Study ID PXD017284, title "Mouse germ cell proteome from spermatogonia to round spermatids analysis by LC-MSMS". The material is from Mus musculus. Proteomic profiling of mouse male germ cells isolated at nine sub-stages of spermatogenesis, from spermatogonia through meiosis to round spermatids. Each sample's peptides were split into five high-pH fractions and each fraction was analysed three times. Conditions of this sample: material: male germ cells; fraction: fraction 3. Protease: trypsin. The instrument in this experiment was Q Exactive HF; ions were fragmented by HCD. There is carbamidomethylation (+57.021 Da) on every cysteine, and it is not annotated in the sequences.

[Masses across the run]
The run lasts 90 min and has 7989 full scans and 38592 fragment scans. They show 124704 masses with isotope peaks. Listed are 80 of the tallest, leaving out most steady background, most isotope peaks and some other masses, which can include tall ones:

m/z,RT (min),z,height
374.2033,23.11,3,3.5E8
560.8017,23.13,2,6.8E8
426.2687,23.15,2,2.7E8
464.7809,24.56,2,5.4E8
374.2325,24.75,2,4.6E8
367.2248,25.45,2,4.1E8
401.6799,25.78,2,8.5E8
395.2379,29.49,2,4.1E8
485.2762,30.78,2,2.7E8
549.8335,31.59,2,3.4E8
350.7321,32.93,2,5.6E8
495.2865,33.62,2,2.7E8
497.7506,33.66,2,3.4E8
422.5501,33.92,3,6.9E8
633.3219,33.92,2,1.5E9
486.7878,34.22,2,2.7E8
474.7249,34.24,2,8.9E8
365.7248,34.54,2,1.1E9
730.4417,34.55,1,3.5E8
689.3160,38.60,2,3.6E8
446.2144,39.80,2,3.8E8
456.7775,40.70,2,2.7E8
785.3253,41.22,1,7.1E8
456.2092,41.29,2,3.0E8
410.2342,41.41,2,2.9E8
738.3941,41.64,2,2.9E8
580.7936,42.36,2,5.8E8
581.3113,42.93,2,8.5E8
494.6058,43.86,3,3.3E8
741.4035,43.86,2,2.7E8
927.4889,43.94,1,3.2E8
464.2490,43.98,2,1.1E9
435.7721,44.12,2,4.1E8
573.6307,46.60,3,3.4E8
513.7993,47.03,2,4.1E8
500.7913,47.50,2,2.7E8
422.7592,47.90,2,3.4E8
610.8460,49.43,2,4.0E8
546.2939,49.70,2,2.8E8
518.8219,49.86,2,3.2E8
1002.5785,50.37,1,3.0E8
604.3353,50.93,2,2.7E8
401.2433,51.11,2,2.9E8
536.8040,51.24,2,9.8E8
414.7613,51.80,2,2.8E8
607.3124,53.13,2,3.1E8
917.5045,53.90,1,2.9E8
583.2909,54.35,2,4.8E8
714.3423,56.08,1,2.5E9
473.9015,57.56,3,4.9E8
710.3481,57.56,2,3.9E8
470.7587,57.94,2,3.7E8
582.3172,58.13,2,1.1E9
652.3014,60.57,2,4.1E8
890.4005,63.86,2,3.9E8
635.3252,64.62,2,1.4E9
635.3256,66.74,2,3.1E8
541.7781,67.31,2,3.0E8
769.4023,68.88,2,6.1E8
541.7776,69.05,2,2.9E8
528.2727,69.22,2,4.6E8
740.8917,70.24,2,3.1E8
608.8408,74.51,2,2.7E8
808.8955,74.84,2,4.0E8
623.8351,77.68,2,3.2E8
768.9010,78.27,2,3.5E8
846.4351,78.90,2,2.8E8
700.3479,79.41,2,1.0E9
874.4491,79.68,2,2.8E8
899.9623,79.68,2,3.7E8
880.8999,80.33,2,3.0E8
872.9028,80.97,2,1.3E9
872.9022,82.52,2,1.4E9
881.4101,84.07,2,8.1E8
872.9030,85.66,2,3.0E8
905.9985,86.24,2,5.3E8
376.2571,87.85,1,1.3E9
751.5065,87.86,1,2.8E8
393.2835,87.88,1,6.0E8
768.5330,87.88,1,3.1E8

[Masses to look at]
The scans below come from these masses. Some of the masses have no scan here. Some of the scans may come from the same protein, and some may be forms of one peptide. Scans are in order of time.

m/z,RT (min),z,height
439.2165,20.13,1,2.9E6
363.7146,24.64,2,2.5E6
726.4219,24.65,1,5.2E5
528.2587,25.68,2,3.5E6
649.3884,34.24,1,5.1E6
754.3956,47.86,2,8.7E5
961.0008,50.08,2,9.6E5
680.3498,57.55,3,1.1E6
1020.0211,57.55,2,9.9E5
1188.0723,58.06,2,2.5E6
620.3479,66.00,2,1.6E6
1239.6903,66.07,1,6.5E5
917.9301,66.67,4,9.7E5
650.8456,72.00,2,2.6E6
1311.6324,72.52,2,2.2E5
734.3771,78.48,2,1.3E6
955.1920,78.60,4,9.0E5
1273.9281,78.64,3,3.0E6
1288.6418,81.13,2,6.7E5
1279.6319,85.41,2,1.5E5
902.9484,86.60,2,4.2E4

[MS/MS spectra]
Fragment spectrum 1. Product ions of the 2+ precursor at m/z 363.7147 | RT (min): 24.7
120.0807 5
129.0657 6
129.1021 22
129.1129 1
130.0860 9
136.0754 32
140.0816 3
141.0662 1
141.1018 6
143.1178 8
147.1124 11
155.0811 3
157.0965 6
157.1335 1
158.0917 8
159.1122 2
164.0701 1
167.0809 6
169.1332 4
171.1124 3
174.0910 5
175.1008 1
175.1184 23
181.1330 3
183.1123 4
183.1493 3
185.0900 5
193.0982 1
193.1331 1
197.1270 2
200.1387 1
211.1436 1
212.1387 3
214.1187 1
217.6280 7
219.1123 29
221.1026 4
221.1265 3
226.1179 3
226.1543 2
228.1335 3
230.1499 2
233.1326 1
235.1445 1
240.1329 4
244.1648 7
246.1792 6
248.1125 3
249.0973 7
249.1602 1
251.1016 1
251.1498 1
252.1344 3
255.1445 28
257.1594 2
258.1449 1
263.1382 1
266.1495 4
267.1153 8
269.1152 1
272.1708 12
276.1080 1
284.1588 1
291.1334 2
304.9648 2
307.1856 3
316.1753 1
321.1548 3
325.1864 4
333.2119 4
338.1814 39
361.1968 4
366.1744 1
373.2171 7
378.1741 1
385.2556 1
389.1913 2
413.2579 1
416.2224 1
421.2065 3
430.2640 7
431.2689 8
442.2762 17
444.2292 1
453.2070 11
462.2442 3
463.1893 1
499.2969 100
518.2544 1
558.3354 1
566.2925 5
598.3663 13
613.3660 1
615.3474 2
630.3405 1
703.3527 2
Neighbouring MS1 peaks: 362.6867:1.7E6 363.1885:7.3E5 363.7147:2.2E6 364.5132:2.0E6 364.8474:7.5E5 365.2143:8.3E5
Peaks accounted for: 175.1184 [y1] | 272.1708 [y2] | 385.2556 [y3] | 442.2762 [y4] | 499.2969 [y5] | 598.3663 [y6] | 129.0657 [b2] | 228.1335 [b3] | 158.0917 [y1-NH3] | 255.1445 [y2-NH3] | 200.1387 [a3] | 214.1187 [internal-VGG] | 325.1864 [internal-GGLP] | 129.1129 [imm R]
Top candidate: GAVGGLPR
Estimated confidence: very strong

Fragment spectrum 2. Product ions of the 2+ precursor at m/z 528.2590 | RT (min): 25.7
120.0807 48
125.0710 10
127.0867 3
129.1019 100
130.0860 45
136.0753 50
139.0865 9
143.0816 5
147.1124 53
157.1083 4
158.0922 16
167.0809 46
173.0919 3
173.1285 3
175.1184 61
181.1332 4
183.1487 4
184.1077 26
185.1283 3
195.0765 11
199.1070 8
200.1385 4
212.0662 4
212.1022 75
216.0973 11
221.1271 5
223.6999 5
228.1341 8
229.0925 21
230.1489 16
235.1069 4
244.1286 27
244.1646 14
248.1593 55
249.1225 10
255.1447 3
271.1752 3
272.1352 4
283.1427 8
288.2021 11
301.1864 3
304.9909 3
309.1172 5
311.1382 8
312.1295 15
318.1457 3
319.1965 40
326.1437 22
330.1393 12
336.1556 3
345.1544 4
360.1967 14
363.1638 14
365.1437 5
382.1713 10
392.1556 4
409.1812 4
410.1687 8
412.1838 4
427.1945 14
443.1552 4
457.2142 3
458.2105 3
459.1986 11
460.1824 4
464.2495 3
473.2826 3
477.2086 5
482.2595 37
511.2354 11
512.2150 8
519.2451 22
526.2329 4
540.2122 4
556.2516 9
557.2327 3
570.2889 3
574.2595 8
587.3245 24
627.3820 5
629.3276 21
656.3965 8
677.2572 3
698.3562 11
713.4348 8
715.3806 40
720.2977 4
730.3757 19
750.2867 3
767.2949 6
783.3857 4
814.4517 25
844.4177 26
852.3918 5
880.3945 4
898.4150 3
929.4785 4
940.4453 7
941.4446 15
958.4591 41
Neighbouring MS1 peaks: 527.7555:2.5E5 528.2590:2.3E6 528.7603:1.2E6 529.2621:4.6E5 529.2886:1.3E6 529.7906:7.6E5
Peaks accounted for: 147.1124 [y1] | 248.1593 [y2] | 319.1965 [y3] | 482.2595 [y4] | 629.3276 [y5] | 730.3757 [y6] | 844.4177 [y7] | 958.4591 [y8] | 212.1022 [b2] | 326.1437 [b3] | 427.1945 [b4] | 574.2595 [b5] | 129.1019 [y1-H2O] | 130.0860 [y1-NH3] | 230.1489 [y2-H2O] | 301.1864 [y3-H2O] | 464.2495 [y4-H2O] | 940.4453 [y8-H2O] | 195.0765 [b2-NH3] | 309.1172 [b3-NH3] | 409.1812 [b4-H2O] | 410.1687 [b4-NH3] | 556.2516 [b5-H2O] | 557.2327 [b5-NH3] | 720.2977 [b6-NH3] | 184.1077 [a2] | 173.0919 [internal-AT] | 216.0973 [internal-NT] | 221.1271 [internal-TF-CO] | 229.0925 [internal-NN] | 235.1069 [internal-YA] | 249.1225 [internal-TF] | 283.1427 [internal-FY-CO] | 311.1382 [internal-FY] | 312.1295 [internal-NNT-H2O] | 318.1457 [internal-YAT-H2O] | 330.1393 [internal-NNT] | 336.1556 [internal-YAT] | 345.1544 [internal-NTF-H2O] | 363.1638 [internal-NTF] | 412.1838 [internal-TFY] | 477.2086 [internal-NNTF] | 120.0807 [imm F] | 136.0753 [imm Y]
Top candidate: PNNTFYATK
Estimated confidence: very strong

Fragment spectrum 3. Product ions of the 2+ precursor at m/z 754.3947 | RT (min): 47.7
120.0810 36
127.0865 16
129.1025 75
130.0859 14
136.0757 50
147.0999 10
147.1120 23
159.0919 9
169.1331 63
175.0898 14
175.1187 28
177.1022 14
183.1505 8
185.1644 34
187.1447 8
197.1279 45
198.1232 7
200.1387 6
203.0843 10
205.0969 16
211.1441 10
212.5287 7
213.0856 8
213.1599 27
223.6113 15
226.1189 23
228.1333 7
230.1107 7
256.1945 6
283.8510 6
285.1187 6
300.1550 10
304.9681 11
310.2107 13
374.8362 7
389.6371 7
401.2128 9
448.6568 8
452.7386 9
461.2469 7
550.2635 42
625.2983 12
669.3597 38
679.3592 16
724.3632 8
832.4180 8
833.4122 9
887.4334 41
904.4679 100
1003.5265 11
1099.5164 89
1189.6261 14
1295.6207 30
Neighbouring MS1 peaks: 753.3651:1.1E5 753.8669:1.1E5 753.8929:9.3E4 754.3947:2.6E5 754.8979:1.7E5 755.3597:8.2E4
Peaks accounted for: 175.1187 [y1] | 401.2128 [y3] | 625.2983 [y5] | 724.3632 [y6] | 887.4334 [y7] | 1099.5164 [y9] | 550.2635 [y9²⁺] | 1295.6207 [y11] | 213.1599 [b2] | 310.2107 [b3] | 185.1644 [a2] | 136.0757 [imm Y]
Top candidate: VLPVPDYVSHPER
Estimated confidence: very strong

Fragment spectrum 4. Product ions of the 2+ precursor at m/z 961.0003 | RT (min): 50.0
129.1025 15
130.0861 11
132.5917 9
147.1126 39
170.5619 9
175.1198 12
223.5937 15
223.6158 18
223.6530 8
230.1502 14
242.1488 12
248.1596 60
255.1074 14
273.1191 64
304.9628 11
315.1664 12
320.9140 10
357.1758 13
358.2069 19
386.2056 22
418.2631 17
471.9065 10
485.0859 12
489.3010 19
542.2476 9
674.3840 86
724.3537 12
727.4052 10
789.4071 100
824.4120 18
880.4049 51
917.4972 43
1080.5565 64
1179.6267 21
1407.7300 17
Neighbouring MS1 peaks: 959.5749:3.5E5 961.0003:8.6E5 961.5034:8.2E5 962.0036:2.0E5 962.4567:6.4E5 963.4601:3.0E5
Peaks accounted for: 147.1126 [y1] | 248.1596 [y2] | 418.2631 [y4] | 489.3010 [y5] | 674.3840 [y7] | 789.4071 [y8] | 917.4972 [y9] | 1080.5565 [y10] | 1179.6267 [y11] | 1407.7300 [y13] | 273.1191 [b3] | 386.2056 [b4] | 129.1025 [y1-H2O] | 130.0861 [y1-NH3] | 230.1502 [y2-H2O] | 255.1074 [b3-H2O] | 724.3537 [b7-H2O] | 824.4120 [b8-NH3] | 358.2069 [a4] | 242.1488 [internal-LQ] | 315.1664 [internal-SNL] | 357.1758 [internal-LQD]
Top candidate: ASNLQDLVYKN[Deamidated]GQAGITK
Estimated confidence: very strong

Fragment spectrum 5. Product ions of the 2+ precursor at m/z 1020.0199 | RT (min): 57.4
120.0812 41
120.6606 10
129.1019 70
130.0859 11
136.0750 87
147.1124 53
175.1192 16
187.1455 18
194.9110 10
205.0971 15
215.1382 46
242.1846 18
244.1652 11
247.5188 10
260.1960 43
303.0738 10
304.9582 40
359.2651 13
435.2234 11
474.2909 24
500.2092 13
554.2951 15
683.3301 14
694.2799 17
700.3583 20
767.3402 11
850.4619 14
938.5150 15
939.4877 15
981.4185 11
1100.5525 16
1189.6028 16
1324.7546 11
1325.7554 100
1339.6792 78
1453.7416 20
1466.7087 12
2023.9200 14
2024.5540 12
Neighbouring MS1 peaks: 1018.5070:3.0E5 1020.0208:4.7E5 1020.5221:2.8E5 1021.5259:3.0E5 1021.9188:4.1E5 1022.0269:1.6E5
Peaks accounted for: 147.1124 [y1] | 260.1960 [y2] | 359.2651 [y3] | 474.2909 [y4] | 850.4619 [y7] | 1100.5525 [y9] | 1339.6792 [y12] | 1453.7416 [y13] | 242.1846 [b2] | 700.3583 [b6] | 939.4877 [b9] | 1189.6028 [b11] | 1466.7087 [b13] | 129.1019 [y1-H2O] | 130.0859 [y1-NH3] | 683.3301 [b6-NH3] | 136.0750 [imm Y]
Top candidate: KLSEQNPAASYYNVDVLK
Estimated confidence: very strong

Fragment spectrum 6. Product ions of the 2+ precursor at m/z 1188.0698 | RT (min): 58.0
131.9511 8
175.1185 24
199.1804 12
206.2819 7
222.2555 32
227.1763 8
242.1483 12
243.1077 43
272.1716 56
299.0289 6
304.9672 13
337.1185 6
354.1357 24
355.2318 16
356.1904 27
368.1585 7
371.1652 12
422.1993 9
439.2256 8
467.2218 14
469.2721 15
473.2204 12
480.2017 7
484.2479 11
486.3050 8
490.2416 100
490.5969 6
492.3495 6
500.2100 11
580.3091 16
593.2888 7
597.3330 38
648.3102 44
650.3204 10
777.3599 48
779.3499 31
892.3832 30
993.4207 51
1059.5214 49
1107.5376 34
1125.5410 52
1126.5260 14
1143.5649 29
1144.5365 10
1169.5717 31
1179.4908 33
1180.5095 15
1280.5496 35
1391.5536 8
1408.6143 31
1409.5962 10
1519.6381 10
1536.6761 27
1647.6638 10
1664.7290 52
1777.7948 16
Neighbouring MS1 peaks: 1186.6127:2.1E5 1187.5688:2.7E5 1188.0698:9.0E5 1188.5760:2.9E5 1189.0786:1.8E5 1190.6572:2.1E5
Peaks accounted for: 175.1185 [y1] | 490.2416 [y4] | 648.3102 [y6] | 777.3599 [y7] | 892.3832 [y8] | 993.4207 [y9] | 1179.4908 [y10] | 1280.5496 [y11] | 1408.6143 [y12] | 1536.6761 [y13] | 1664.7290 [y14] | 1777.7948 [y15] | 227.1763 [b2] | 355.2318 [b3] | 469.2721 [b4] | 597.3330 [b5] | 473.2204 [y4-NH3] | 1519.6381 [y13-NH3] | 580.3091 [b5-NH3] | 199.1804 [a2] | 242.1483 [internal-LQ] | 243.1077 [internal-QN] | 356.1904 [internal-LQN] | 371.1652 [internal-QNQ] | 484.2479 [internal-LQNQ]
Top candidate: LLQNQIQQQTWTDEGTPSMR picked at isotope +1
Estimated confidence: strong

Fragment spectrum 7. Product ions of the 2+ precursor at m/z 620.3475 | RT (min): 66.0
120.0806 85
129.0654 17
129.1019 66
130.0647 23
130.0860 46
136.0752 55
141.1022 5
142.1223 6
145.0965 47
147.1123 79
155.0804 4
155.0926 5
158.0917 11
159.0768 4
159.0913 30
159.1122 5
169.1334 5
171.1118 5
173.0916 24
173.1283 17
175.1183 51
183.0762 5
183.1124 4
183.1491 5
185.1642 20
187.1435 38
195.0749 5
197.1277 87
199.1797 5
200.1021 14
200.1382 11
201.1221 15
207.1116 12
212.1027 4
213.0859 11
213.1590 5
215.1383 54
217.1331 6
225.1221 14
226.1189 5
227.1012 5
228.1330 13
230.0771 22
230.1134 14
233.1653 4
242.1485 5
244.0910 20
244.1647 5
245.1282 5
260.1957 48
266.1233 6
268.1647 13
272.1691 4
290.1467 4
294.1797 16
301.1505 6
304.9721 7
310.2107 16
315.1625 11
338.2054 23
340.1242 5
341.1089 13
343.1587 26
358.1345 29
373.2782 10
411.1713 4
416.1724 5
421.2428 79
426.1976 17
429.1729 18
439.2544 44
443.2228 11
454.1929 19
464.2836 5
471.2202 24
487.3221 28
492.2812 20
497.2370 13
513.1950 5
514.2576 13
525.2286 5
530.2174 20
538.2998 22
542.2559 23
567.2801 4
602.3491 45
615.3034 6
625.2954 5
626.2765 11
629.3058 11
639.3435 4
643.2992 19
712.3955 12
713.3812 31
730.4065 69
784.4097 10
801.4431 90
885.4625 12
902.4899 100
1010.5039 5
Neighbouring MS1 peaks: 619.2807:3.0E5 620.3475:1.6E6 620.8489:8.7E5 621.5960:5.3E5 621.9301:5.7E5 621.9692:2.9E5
Peaks accounted for: 147.1123 [y1] | 260.1957 [y2] | 373.2782 [y3] | 487.3221 [y4] | 602.3491 [y5] | 730.4065 [y6] | 801.4431 [y7] | 902.4899 [y8] | 225.1221 [b2] | 338.2054 [b3] | 439.2544 [b4] | 129.1019 [y1-H2O] | 130.0860 [y1-NH3] | 712.3955 [y6-H2O] | 713.3812 [y6-NH3] | 784.4097 [y7-NH3] | 885.4625 [y8-NH3] | 207.1116 [b2-H2O] | 421.2428 [b4-H2O] | 492.2812 [b5-H2O] | 197.1277 [a2] | 310.2107 [a3] | 145.0965 [internal-TA-CO] | 155.0804 [internal-TA-H2O] | 173.0916 [internal-TA] | 187.1435 [internal-IT-CO] | 200.1021 [internal-AQ] | 200.1382 [internal-NI-CO] | 215.1383 [internal-IT] | 228.1330 [internal-NI] | 230.0771 [internal-DN] | 244.0910 [internal-QD] | 301.1505 [internal-TAQ] | 343.1587 [internal-DNI] | 358.1345 [internal-QDN] | 416.1724 [internal-TAQD] | 429.1729 [internal-AQDN] | 471.2202 [internal-QDNI]
Top candidate: [Gln->pyro-Glu]-QIITAQDNIIK
Estimated confidence: very strong

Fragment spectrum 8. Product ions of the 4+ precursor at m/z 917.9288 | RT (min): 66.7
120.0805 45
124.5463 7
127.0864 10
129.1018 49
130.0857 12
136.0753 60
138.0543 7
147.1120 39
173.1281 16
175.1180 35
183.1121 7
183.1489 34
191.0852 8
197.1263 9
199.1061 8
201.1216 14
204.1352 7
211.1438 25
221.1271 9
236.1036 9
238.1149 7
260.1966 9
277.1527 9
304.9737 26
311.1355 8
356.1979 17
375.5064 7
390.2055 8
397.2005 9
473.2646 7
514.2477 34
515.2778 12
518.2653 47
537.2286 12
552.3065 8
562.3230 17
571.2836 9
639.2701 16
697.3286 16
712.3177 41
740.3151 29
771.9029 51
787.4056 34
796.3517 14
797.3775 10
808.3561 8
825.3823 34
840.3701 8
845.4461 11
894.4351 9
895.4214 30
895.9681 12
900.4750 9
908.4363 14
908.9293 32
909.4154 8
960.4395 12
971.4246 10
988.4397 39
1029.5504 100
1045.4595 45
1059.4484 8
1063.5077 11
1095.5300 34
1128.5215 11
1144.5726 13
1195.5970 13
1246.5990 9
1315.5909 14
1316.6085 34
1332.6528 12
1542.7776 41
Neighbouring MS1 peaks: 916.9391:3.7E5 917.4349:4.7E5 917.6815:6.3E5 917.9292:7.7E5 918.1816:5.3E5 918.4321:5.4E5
Peaks accounted for: 147.1120 [y1] | 204.1352 [y2] | 1029.5504 [y10] | 515.2778 [y10²⁺] | 1144.5726 [y11] | 1332.6528 [y13] | 1542.7776 [y15] | 771.9029 [y15²⁺] | 845.4461 [y16²⁺] | 895.9681 [y17²⁺] | 356.1979 [b3] | 697.3286 [b6] | 825.3823 [b8] | 988.4397 [b9] | 1045.4595 [b10] | 1316.6085 [b13] | 129.1018 [y1-H2O] | 130.0857 [y1-NH3] | 808.3561 [b8-NH3] | 971.4246 [b9-NH3] | 173.1281 [internal-VT-CO] | 183.1121 [internal-VT-H2O] | 183.1489 [internal-PL-CO] | 201.1216 [internal-VT] | 211.1438 [internal-PL] | 514.2477 [internal-PLSTD] | 120.0805 [imm F] | 136.0753 [imm Y]
Top candidate: QARPEN[Deamidated]GAYGPSSMDQSVTFPLSTDPSGSRPLMGK picked at isotope +2
Estimated confidence: strong

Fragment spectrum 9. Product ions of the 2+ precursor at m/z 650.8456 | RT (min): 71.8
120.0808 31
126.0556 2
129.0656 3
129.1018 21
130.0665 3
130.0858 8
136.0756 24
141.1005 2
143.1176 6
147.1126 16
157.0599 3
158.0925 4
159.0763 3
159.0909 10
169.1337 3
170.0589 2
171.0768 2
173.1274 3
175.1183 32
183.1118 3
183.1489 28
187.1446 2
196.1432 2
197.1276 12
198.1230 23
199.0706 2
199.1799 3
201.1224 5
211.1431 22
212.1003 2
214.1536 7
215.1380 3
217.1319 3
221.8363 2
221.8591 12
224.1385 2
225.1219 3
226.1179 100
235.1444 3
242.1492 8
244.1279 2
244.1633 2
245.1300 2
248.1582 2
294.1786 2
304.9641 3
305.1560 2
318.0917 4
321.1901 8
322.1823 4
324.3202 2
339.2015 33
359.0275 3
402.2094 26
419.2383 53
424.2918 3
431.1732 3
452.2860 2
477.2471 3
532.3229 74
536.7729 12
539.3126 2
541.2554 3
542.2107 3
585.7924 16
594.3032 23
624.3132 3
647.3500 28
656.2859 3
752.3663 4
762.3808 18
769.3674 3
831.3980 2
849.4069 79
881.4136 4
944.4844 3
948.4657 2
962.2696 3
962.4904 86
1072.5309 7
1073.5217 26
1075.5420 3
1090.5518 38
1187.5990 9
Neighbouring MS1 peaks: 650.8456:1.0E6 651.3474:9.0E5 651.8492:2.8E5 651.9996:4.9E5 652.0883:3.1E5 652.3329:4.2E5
Peaks accounted for: 175.1183 [y1] | 322.1823 [y2] | 419.2383 [y3] | 532.3229 [y4] | 647.3500 [y5] | 762.3808 [y6] | 849.4069 [y7] | 962.4904 [y8] | 1090.5518 [y9] | 1187.5990 [y10] | 594.3032 [y10²⁺] | 211.1431 [b2] | 339.2015 [b3] | 452.2860 [b4] | 539.3126 [b5] | 769.3674 [b7] | 158.0925 [y1-NH3] | 305.1560 [y2-NH3] | 402.2094 [y3-NH3] | 831.3980 [y7-H2O] | 944.4844 [y8-H2O] | 1072.5309 [y9-H2O] | 1073.5217 [y9-NH3] | 536.7729 [y9-H2O²⁺] | 585.7924 [y10-NH3²⁺] | 321.1901 [b3-H2O] | 183.1489 [a2] | 424.2918 [a4] | 173.1274 [internal-LS-CO] | 183.1118 [internal-LS-H2O] | 198.1230 [internal-PQ-CO] | 201.1224 [internal-LS] | 214.1536 [internal-QL-CO] | 217.1319 [internal-PF-CO] | 226.1179 [internal-PQ] | 242.1492 [internal-QL] | 245.1300 [internal-PF] | 318.0917 [internal-SDD] | 431.1732 [internal-LSDD] | 541.2554 [internal-PQLSD] | 656.2859 [internal-PQLSDD] | 120.0808 [imm F]
Top candidate: LPQLSDDIPFR
Estimated confidence: very strong

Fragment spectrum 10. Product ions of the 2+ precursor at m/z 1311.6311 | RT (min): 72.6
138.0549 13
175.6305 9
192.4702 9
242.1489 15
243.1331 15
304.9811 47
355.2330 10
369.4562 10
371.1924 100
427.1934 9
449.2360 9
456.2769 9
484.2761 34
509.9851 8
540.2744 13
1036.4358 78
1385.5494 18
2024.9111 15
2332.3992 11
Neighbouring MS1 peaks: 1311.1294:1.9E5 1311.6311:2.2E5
Peaks accounted for: 449.2360 [y4] | 1036.4358 [y9] | 243.1331 [b2] | 371.1924 [b3] | 484.2761 [b4] | 242.1489 [internal-QI] | 355.2330 [internal-QIL] | 427.1934 [internal-PNSQ] | 540.2744 [internal-PNSQL]
Top candidate: LEQILPNSQLVFSDPSQCDSNTK picked at isotope +2
Estimated confidence: strong

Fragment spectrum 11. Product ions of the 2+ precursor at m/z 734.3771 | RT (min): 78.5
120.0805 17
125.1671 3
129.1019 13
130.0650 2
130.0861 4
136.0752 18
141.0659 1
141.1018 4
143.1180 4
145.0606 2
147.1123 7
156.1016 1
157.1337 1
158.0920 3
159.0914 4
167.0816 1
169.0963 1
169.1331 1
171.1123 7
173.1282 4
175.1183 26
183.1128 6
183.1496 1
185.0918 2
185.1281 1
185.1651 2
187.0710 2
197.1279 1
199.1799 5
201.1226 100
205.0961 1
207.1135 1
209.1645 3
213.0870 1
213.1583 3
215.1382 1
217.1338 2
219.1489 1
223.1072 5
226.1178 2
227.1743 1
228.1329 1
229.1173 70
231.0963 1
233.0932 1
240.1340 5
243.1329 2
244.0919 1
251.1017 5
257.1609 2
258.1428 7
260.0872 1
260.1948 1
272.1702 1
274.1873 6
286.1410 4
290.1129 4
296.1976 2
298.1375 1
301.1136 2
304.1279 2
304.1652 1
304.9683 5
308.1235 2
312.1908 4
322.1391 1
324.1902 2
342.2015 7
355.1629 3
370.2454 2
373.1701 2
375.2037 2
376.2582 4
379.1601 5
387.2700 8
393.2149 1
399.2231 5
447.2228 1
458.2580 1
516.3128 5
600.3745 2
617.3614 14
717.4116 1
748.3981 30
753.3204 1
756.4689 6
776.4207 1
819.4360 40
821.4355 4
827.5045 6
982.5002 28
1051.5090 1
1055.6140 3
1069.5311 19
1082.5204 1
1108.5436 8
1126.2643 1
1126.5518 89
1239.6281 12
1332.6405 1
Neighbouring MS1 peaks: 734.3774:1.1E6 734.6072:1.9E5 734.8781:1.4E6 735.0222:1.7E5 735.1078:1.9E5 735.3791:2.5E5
Peaks accounted for: 175.1183 [y1] | 274.1873 [y2] | 387.2700 [y3] | 516.3128 [y4] | 617.3614 [y5] | 748.3981 [y6] | 819.4360 [y7] | 982.5002 [y8] | 1069.5311 [y9] | 1126.5518 [y10] | 1239.6281 [y11] | 229.1173 [b2] | 342.2015 [b3] | 399.2231 [b4] | 158.0920 [y1-NH3] | 257.1609 [y2-NH3] | 370.2454 [y3-NH3] | 1108.5436 [y10-H2O] | 324.1902 [b3-H2O] | 201.1226 [a2] | 143.1180 [internal-IG-CO] | 145.0606 [internal-GS] | 171.1123 [internal-IG] | 185.1651 [internal-LV-CO] | 199.1799 [internal-LI-CO] | 213.0870 [internal-TE-H2O] | 213.1583 [internal-LV] | 215.1382 [internal-EL-CO] | 223.1072 [internal-SY-CO] | 227.1743 [internal-LI] | 231.0963 [internal-TE] | 233.0932 [internal-MT] | 240.1340 [internal-IGS-H2O] | 243.1329 [internal-EL] | 251.1017 [internal-SY] | 258.1428 [internal-IGS] | 290.1129 [internal-GSY-H2O] | 304.1279 [internal-SYA-H2O] | 308.1235 [internal-GSY] | 322.1391 [internal-SYA] | 379.1601 [internal-GSYA] | 136.0752 [imm Y]
Top candidate: DLIGSYAMTELVR
Estimated confidence: very strong

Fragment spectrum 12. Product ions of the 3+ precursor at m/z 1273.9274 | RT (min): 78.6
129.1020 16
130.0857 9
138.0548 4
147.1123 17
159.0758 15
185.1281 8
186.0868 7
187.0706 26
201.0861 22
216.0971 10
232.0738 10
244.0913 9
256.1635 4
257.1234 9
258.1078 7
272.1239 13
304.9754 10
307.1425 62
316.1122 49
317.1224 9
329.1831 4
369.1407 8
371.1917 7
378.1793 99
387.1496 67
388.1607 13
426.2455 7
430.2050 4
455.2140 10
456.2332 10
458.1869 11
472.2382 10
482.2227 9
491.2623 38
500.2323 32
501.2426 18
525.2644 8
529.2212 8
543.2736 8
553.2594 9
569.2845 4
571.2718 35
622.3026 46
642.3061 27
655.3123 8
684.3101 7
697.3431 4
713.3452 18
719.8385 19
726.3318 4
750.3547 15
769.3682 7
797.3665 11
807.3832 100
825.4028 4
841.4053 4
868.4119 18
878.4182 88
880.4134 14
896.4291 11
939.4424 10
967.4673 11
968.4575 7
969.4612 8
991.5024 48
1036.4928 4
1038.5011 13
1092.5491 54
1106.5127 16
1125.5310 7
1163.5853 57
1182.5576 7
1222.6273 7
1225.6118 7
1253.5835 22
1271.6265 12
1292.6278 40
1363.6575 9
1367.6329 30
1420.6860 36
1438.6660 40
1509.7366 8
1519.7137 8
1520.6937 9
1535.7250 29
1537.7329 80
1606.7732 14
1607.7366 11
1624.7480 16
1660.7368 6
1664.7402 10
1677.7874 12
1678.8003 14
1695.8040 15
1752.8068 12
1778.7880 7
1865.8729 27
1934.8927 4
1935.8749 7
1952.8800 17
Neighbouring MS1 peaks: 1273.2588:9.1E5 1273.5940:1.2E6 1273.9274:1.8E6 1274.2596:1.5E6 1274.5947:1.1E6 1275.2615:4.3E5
Peaks accounted for: 147.1123 [y1] | 307.1425 [y2] | 378.1793 [y3] | 491.2623 [y4] | 622.3026 [y5] | 750.3547 [y6] | 807.3832 [y7] | 878.4182 [y8] | 991.5024 [y9] | 1092.5491 [y10] | 1163.5853 [y11] | 1292.6278 [y12] | 1363.6575 [y13] | 1420.6860 [y14] | 1535.7250 [y15] | 1664.7402 [y16] | 1778.7880 [y17] | 1952.8800 [y19] | 187.0706 [b2] | 316.1122 [b3] | 387.1496 [b4] | 500.2323 [b5] | 571.2718 [b6] | 642.3061 [b7] | 713.3452 [b8] | 841.4053 [b9] | 969.4612 [b10] | 1106.5127 [b11] | 1253.5835 [b12] | 1367.6329 [b13] | 684.3101 [b13²⁺] | 1438.6660 [b14] | 719.8385 [b14²⁺] | 1537.7329 [b15] | 769.3682 [b15²⁺] | 1624.7480 [b16] | 1695.8040 [b17] | 1752.8068 [b18] | 129.1020 [y1-H2O] | 130.0857 [y1-NH3] | 369.1407 [b4-H2O] | 482.2227 [b5-H2O] | 553.2594 [b6-H2O] | 1519.7137 [b15-H2O] | 1520.6937 [b15-NH3] | 1607.7366 [b16-NH3] | 1677.7874 [b17-H2O] | 868.4119 [b18-NH3²⁺] | 968.4575 [b20-NH3²⁺] | 159.0758 [a2] | 472.2382 [a5] | 543.2736 [a6] | 1509.7366 [a15] | 185.1281 [internal-AL] | 186.0868 [internal-NA] | 201.0861 [internal-AE] | 216.0971 [internal-SAG] | 232.0738 [internal-AC] | 244.0913 [internal-NE] | 256.1635 [internal-ALA] | 257.1234 [internal-QQ] | 258.1078 [internal-GAE] | 272.1239 [internal-AEA] | 329.1831 [internal-AVSA] | 388.1607 [internal-AGQM] | 1678.8003 [b17-H2O isotope]
Top candidate: DAEALAAAQQHFNAVSAGLSSNEDGAEATLAGQMIACK picked at isotope +2
Estimated confidence: very strong

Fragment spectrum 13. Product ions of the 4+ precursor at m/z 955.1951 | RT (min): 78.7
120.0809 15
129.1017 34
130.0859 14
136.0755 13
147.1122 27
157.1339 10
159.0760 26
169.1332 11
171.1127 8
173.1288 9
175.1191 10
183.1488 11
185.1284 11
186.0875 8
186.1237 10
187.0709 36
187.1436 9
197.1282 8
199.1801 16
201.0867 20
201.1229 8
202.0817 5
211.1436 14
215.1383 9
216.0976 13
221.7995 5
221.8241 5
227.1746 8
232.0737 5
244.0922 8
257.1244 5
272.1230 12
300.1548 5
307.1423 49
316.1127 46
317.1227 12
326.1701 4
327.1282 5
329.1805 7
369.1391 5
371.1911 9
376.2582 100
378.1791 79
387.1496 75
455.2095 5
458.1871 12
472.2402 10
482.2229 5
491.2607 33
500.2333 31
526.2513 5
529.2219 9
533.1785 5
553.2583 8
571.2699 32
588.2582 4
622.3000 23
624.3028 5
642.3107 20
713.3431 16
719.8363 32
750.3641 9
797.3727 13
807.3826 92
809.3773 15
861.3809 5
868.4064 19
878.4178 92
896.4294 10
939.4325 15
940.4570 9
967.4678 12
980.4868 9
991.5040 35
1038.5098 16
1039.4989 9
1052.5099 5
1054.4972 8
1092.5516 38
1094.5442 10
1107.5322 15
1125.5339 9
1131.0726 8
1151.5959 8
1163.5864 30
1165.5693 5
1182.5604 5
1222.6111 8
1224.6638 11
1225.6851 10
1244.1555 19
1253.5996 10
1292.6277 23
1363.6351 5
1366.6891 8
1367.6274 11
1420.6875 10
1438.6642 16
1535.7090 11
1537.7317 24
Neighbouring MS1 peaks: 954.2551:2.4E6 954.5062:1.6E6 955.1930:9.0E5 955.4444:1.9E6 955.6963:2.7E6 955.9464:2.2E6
Peaks accounted for: 147.1122 [y1] | 307.1423 [y2] | 378.1791 [y3] | 491.2607 [y4] | 622.3000 [y5] | 750.3641 [y6] | 807.3826 [y7] | 878.4178 [y8] | 991.5040 [y9] | 1092.5516 [y10] | 1163.5864 [y11] | 1292.6277 [y12] | 1420.6875 [y14] | 1535.7090 [y15] | 187.0709 [b2] | 316.1127 [b3] | 387.1496 [b4] | 500.2333 [b5] | 571.2699 [b6] | 642.3107 [b7] | 713.3431 [b8] | 1367.6274 [b13] | 1438.6642 [b14] | 719.8363 [b14²⁺] | 1537.7317 [b15] | 129.1017 [y1-H2O] | 130.0859 [y1-NH3] | 369.1391 [b4-H2O] | 482.2229 [b5-H2O] | 553.2583 [b6-H2O] | 624.3028 [b7-H2O] | 868.4064 [b18-NH3²⁺] | 159.0760 [a2] | 472.2402 [a5] | 157.1339 [internal-AL-CO] | 171.1127 [internal-AV] | 173.1288 [internal-LS-CO] | 185.1284 [internal-AL] | 186.0875 [internal-NA] | 187.1436 [internal-TL-CO] | 197.1282 [internal-TL-H2O] | 201.0867 [internal-AE] | 201.1229 [internal-LS] | 202.0817 [internal-SN] | 215.1383 [internal-TL] | 216.0976 [internal-SAG] | 232.0737 [internal-AC] | 244.0922 [internal-NE] | 257.1244 [internal-QQ] | 272.1230 [internal-AEA] | 329.1805 [internal-AVSA] | 120.0809 [imm F]
Top candidate: DAEALAAAQQHFNAVSAGLSSNEDGAEATLAGQMIACK
Estimated confidence: very strong

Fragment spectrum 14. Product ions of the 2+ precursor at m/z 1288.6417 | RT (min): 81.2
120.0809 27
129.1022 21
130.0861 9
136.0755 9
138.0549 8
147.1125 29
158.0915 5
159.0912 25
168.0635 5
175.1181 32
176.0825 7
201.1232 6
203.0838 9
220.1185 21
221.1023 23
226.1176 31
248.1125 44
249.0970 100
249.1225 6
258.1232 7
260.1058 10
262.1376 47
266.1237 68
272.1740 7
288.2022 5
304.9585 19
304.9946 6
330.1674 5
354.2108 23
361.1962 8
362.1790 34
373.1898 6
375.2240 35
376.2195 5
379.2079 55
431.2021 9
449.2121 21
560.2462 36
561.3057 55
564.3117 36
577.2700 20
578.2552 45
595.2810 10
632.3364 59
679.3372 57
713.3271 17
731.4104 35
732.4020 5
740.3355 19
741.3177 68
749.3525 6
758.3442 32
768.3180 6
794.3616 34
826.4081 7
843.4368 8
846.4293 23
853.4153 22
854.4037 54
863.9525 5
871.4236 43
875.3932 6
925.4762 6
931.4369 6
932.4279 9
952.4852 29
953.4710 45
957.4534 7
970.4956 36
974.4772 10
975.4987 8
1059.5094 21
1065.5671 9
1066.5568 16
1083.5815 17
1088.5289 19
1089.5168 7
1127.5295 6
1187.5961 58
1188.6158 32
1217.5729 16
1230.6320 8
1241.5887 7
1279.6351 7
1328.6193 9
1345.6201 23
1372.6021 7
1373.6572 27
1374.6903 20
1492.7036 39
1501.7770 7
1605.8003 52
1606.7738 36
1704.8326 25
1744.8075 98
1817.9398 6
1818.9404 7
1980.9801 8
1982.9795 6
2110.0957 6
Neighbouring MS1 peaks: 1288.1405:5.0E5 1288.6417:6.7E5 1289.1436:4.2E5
Peaks accounted for: 147.1125 [y1] | 262.1376 [y2] | 375.2240 [y3] | 561.3057 [y4] | 632.3364 [y5] | 731.4104 [y6] | 846.4293 [y7] | 974.4772 [y8] | 1088.5289 [y9] | 1217.5729 [y10] | 1345.6201 [y11] | 1492.7036 [y12] | 1605.8003 [y13] | 1704.8326 [y14] | 1817.9398 [y15] | 1980.9801 [y16] | 266.1237 [b2] | 379.2079 [b3] | 595.2810 [b5] | 758.3442 [b6] | 871.4236 [b7] | 970.4956 [b8] | 1083.5815 [b9] | 1230.6320 [b10] | 129.1022 [y1-H2O] | 130.0861 [y1-NH3] | 957.4534 [y8-NH3] | 1328.6193 [y11-NH3] | 248.1125 [b2-H2O] | 249.0970 [b2-NH3] | 361.1962 [b3-H2O] | 362.1790 [b3-NH3] | 449.2121 [b4-NH3] | 577.2700 [b5-H2O] | 578.2552 [b5-NH3] | 740.3355 [b6-H2O] | 741.3177 [b6-NH3] | 853.4153 [b7-H2O] | 854.4037 [b7-NH3] | 952.4852 [b8-H2O] | 953.4710 [b8-NH3] | 1065.5671 [b9-H2O] | 1066.5568 [b9-NH3] | 843.4368 [a7] | 1279.6351 [parent-NH3²⁺] | 201.1232 [internal-LS] | 258.1232 [internal-AW] | 330.1674 [internal-LSE] | 376.2195 [internal-YLV] | 120.0809 [imm F] | 136.0755 [imm Y] | 159.0912 [imm W] | 1818.9404 [y15 isotope]
Top candidate: QHLSEYLVLFQENQDVAWLDK picked at isotope +1
Estimated confidence: very strong

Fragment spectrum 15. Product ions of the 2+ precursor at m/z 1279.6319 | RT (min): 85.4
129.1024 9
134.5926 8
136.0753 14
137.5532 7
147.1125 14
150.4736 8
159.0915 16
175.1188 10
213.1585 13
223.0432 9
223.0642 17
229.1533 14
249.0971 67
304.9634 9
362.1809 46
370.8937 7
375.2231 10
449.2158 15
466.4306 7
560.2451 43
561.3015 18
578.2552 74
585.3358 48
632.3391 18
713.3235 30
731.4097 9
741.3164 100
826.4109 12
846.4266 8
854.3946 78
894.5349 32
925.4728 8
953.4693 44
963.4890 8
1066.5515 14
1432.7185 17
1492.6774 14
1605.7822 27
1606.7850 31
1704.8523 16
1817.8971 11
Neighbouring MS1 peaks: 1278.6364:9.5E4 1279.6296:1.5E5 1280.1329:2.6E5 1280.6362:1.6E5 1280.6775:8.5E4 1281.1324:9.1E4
Peaks accounted for: 147.1125 [y1] | 375.2231 [y3] | 561.3015 [y4] | 632.3391 [y5] | 731.4097 [y6] | 846.4266 [y7] | 1605.7822 [y13] | 1704.8523 [y14] | 249.0971 [b2] | 362.1809 [b3] | 449.2158 [b4] | 578.2552 [b5] | 741.3164 [b6] | 854.3946 [b7] | 953.4693 [b8] | 1066.5515 [b9] | 129.1024 [y1-H2O] | 560.2451 [b5-H2O] | 713.3235 [a6] | 826.4109 [a7] | 925.4728 [a8] | 213.1585 [internal-LV] | 136.0753 [imm Y] | 159.0915 [imm W] | 1606.7850 [y13 isotope]
Top candidate: [Gln->pyro-Glu]-QHLSEYLVLFQENQDVAWLDK
Estimated confidence: very strong

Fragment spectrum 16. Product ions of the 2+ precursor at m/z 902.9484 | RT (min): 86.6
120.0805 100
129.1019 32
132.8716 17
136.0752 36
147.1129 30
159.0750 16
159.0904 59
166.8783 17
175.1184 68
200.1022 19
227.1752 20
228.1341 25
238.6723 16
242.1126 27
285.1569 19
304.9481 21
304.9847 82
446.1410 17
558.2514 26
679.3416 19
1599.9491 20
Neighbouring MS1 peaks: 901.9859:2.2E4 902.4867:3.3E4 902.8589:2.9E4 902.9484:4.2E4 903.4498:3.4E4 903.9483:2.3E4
Peaks accounted for: no ion series assigned
Top candidate: no reliable match

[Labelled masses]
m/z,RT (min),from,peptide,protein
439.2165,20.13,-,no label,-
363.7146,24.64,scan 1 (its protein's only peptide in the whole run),GAVGGLPR,Slc25a35 (rests on one peptide)
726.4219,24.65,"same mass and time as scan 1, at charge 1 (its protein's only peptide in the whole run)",GAVGGLPR,Slc25a35 (rests on one peptide)
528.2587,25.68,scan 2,PNNTFYATK,Hspa9
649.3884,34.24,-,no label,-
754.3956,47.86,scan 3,VLPVPDYVSHPER,Tssc4
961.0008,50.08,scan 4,ASNLQDLVYKN[Deamidated]GQAGITK,Smc2
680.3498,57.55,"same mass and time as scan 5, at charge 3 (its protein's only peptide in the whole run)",KLSEQNPAASYYNVDVLK,Fcho2 (rests on one peptide)
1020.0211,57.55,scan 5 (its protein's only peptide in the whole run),KLSEQNPAASYYNVDVLK,Fcho2 (rests on one peptide)
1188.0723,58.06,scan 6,LLQNQIQQQTWTDEGTPSMR picked at isotope +1,Lnpep
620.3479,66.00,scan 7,[Gln->pyro-Glu]-QIITAQDNIIK,Smc2
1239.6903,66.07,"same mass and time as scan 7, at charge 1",[Gln->pyro-Glu]-QIITAQDNIIK,Smc2
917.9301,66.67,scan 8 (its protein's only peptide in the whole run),QARPEN[Deamidated]GAYGPSSMDQSVTFPLSTDPSGSRPLMGK picked at isotope +2,Zfp512b (rests on one peptide)
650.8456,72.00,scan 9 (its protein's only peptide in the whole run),LPQLSDDIPFR,Erlec1 (rests on one peptide)
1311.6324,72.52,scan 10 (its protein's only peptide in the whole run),LEQILPNSQLVFSDPSQCDSNTK picked at isotope +2,Fcho2 (rests on one peptide)
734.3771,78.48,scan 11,DLIGSYAMTELVR,Arvcf
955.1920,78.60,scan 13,DAEALAAAQQHFNAVSAGLSSNEDGAEATLAGQMIACK,Smc2
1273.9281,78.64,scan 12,DAEALAAAQQHFNAVSAGLSSNEDGAEATLAGQMIACK picked at isotope +2,Smc2
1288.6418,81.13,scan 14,QHLSEYLVLFQENQDVAWLDK picked at isotope +1,Vps53
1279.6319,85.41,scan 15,[Gln->pyro-Glu]-QHLSEYLVLFQENQDVAWLDK,Vps53
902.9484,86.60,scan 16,no label,-

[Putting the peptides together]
- Scans 4, 7, 12 and 13: 3 peptides of Structural maintenance of chromosomes protein 2 (Smc2, Q8CG48). These scans cover residues 59-76, 369-406 and 880-890 of its 1191 residues.
- Scans 5 and 10: 2 peptides of F-BAR domain only protein 2 (Fcho2, Q3UQN2). These scans cover residues 603-625 and 640-657 of its 809 residues.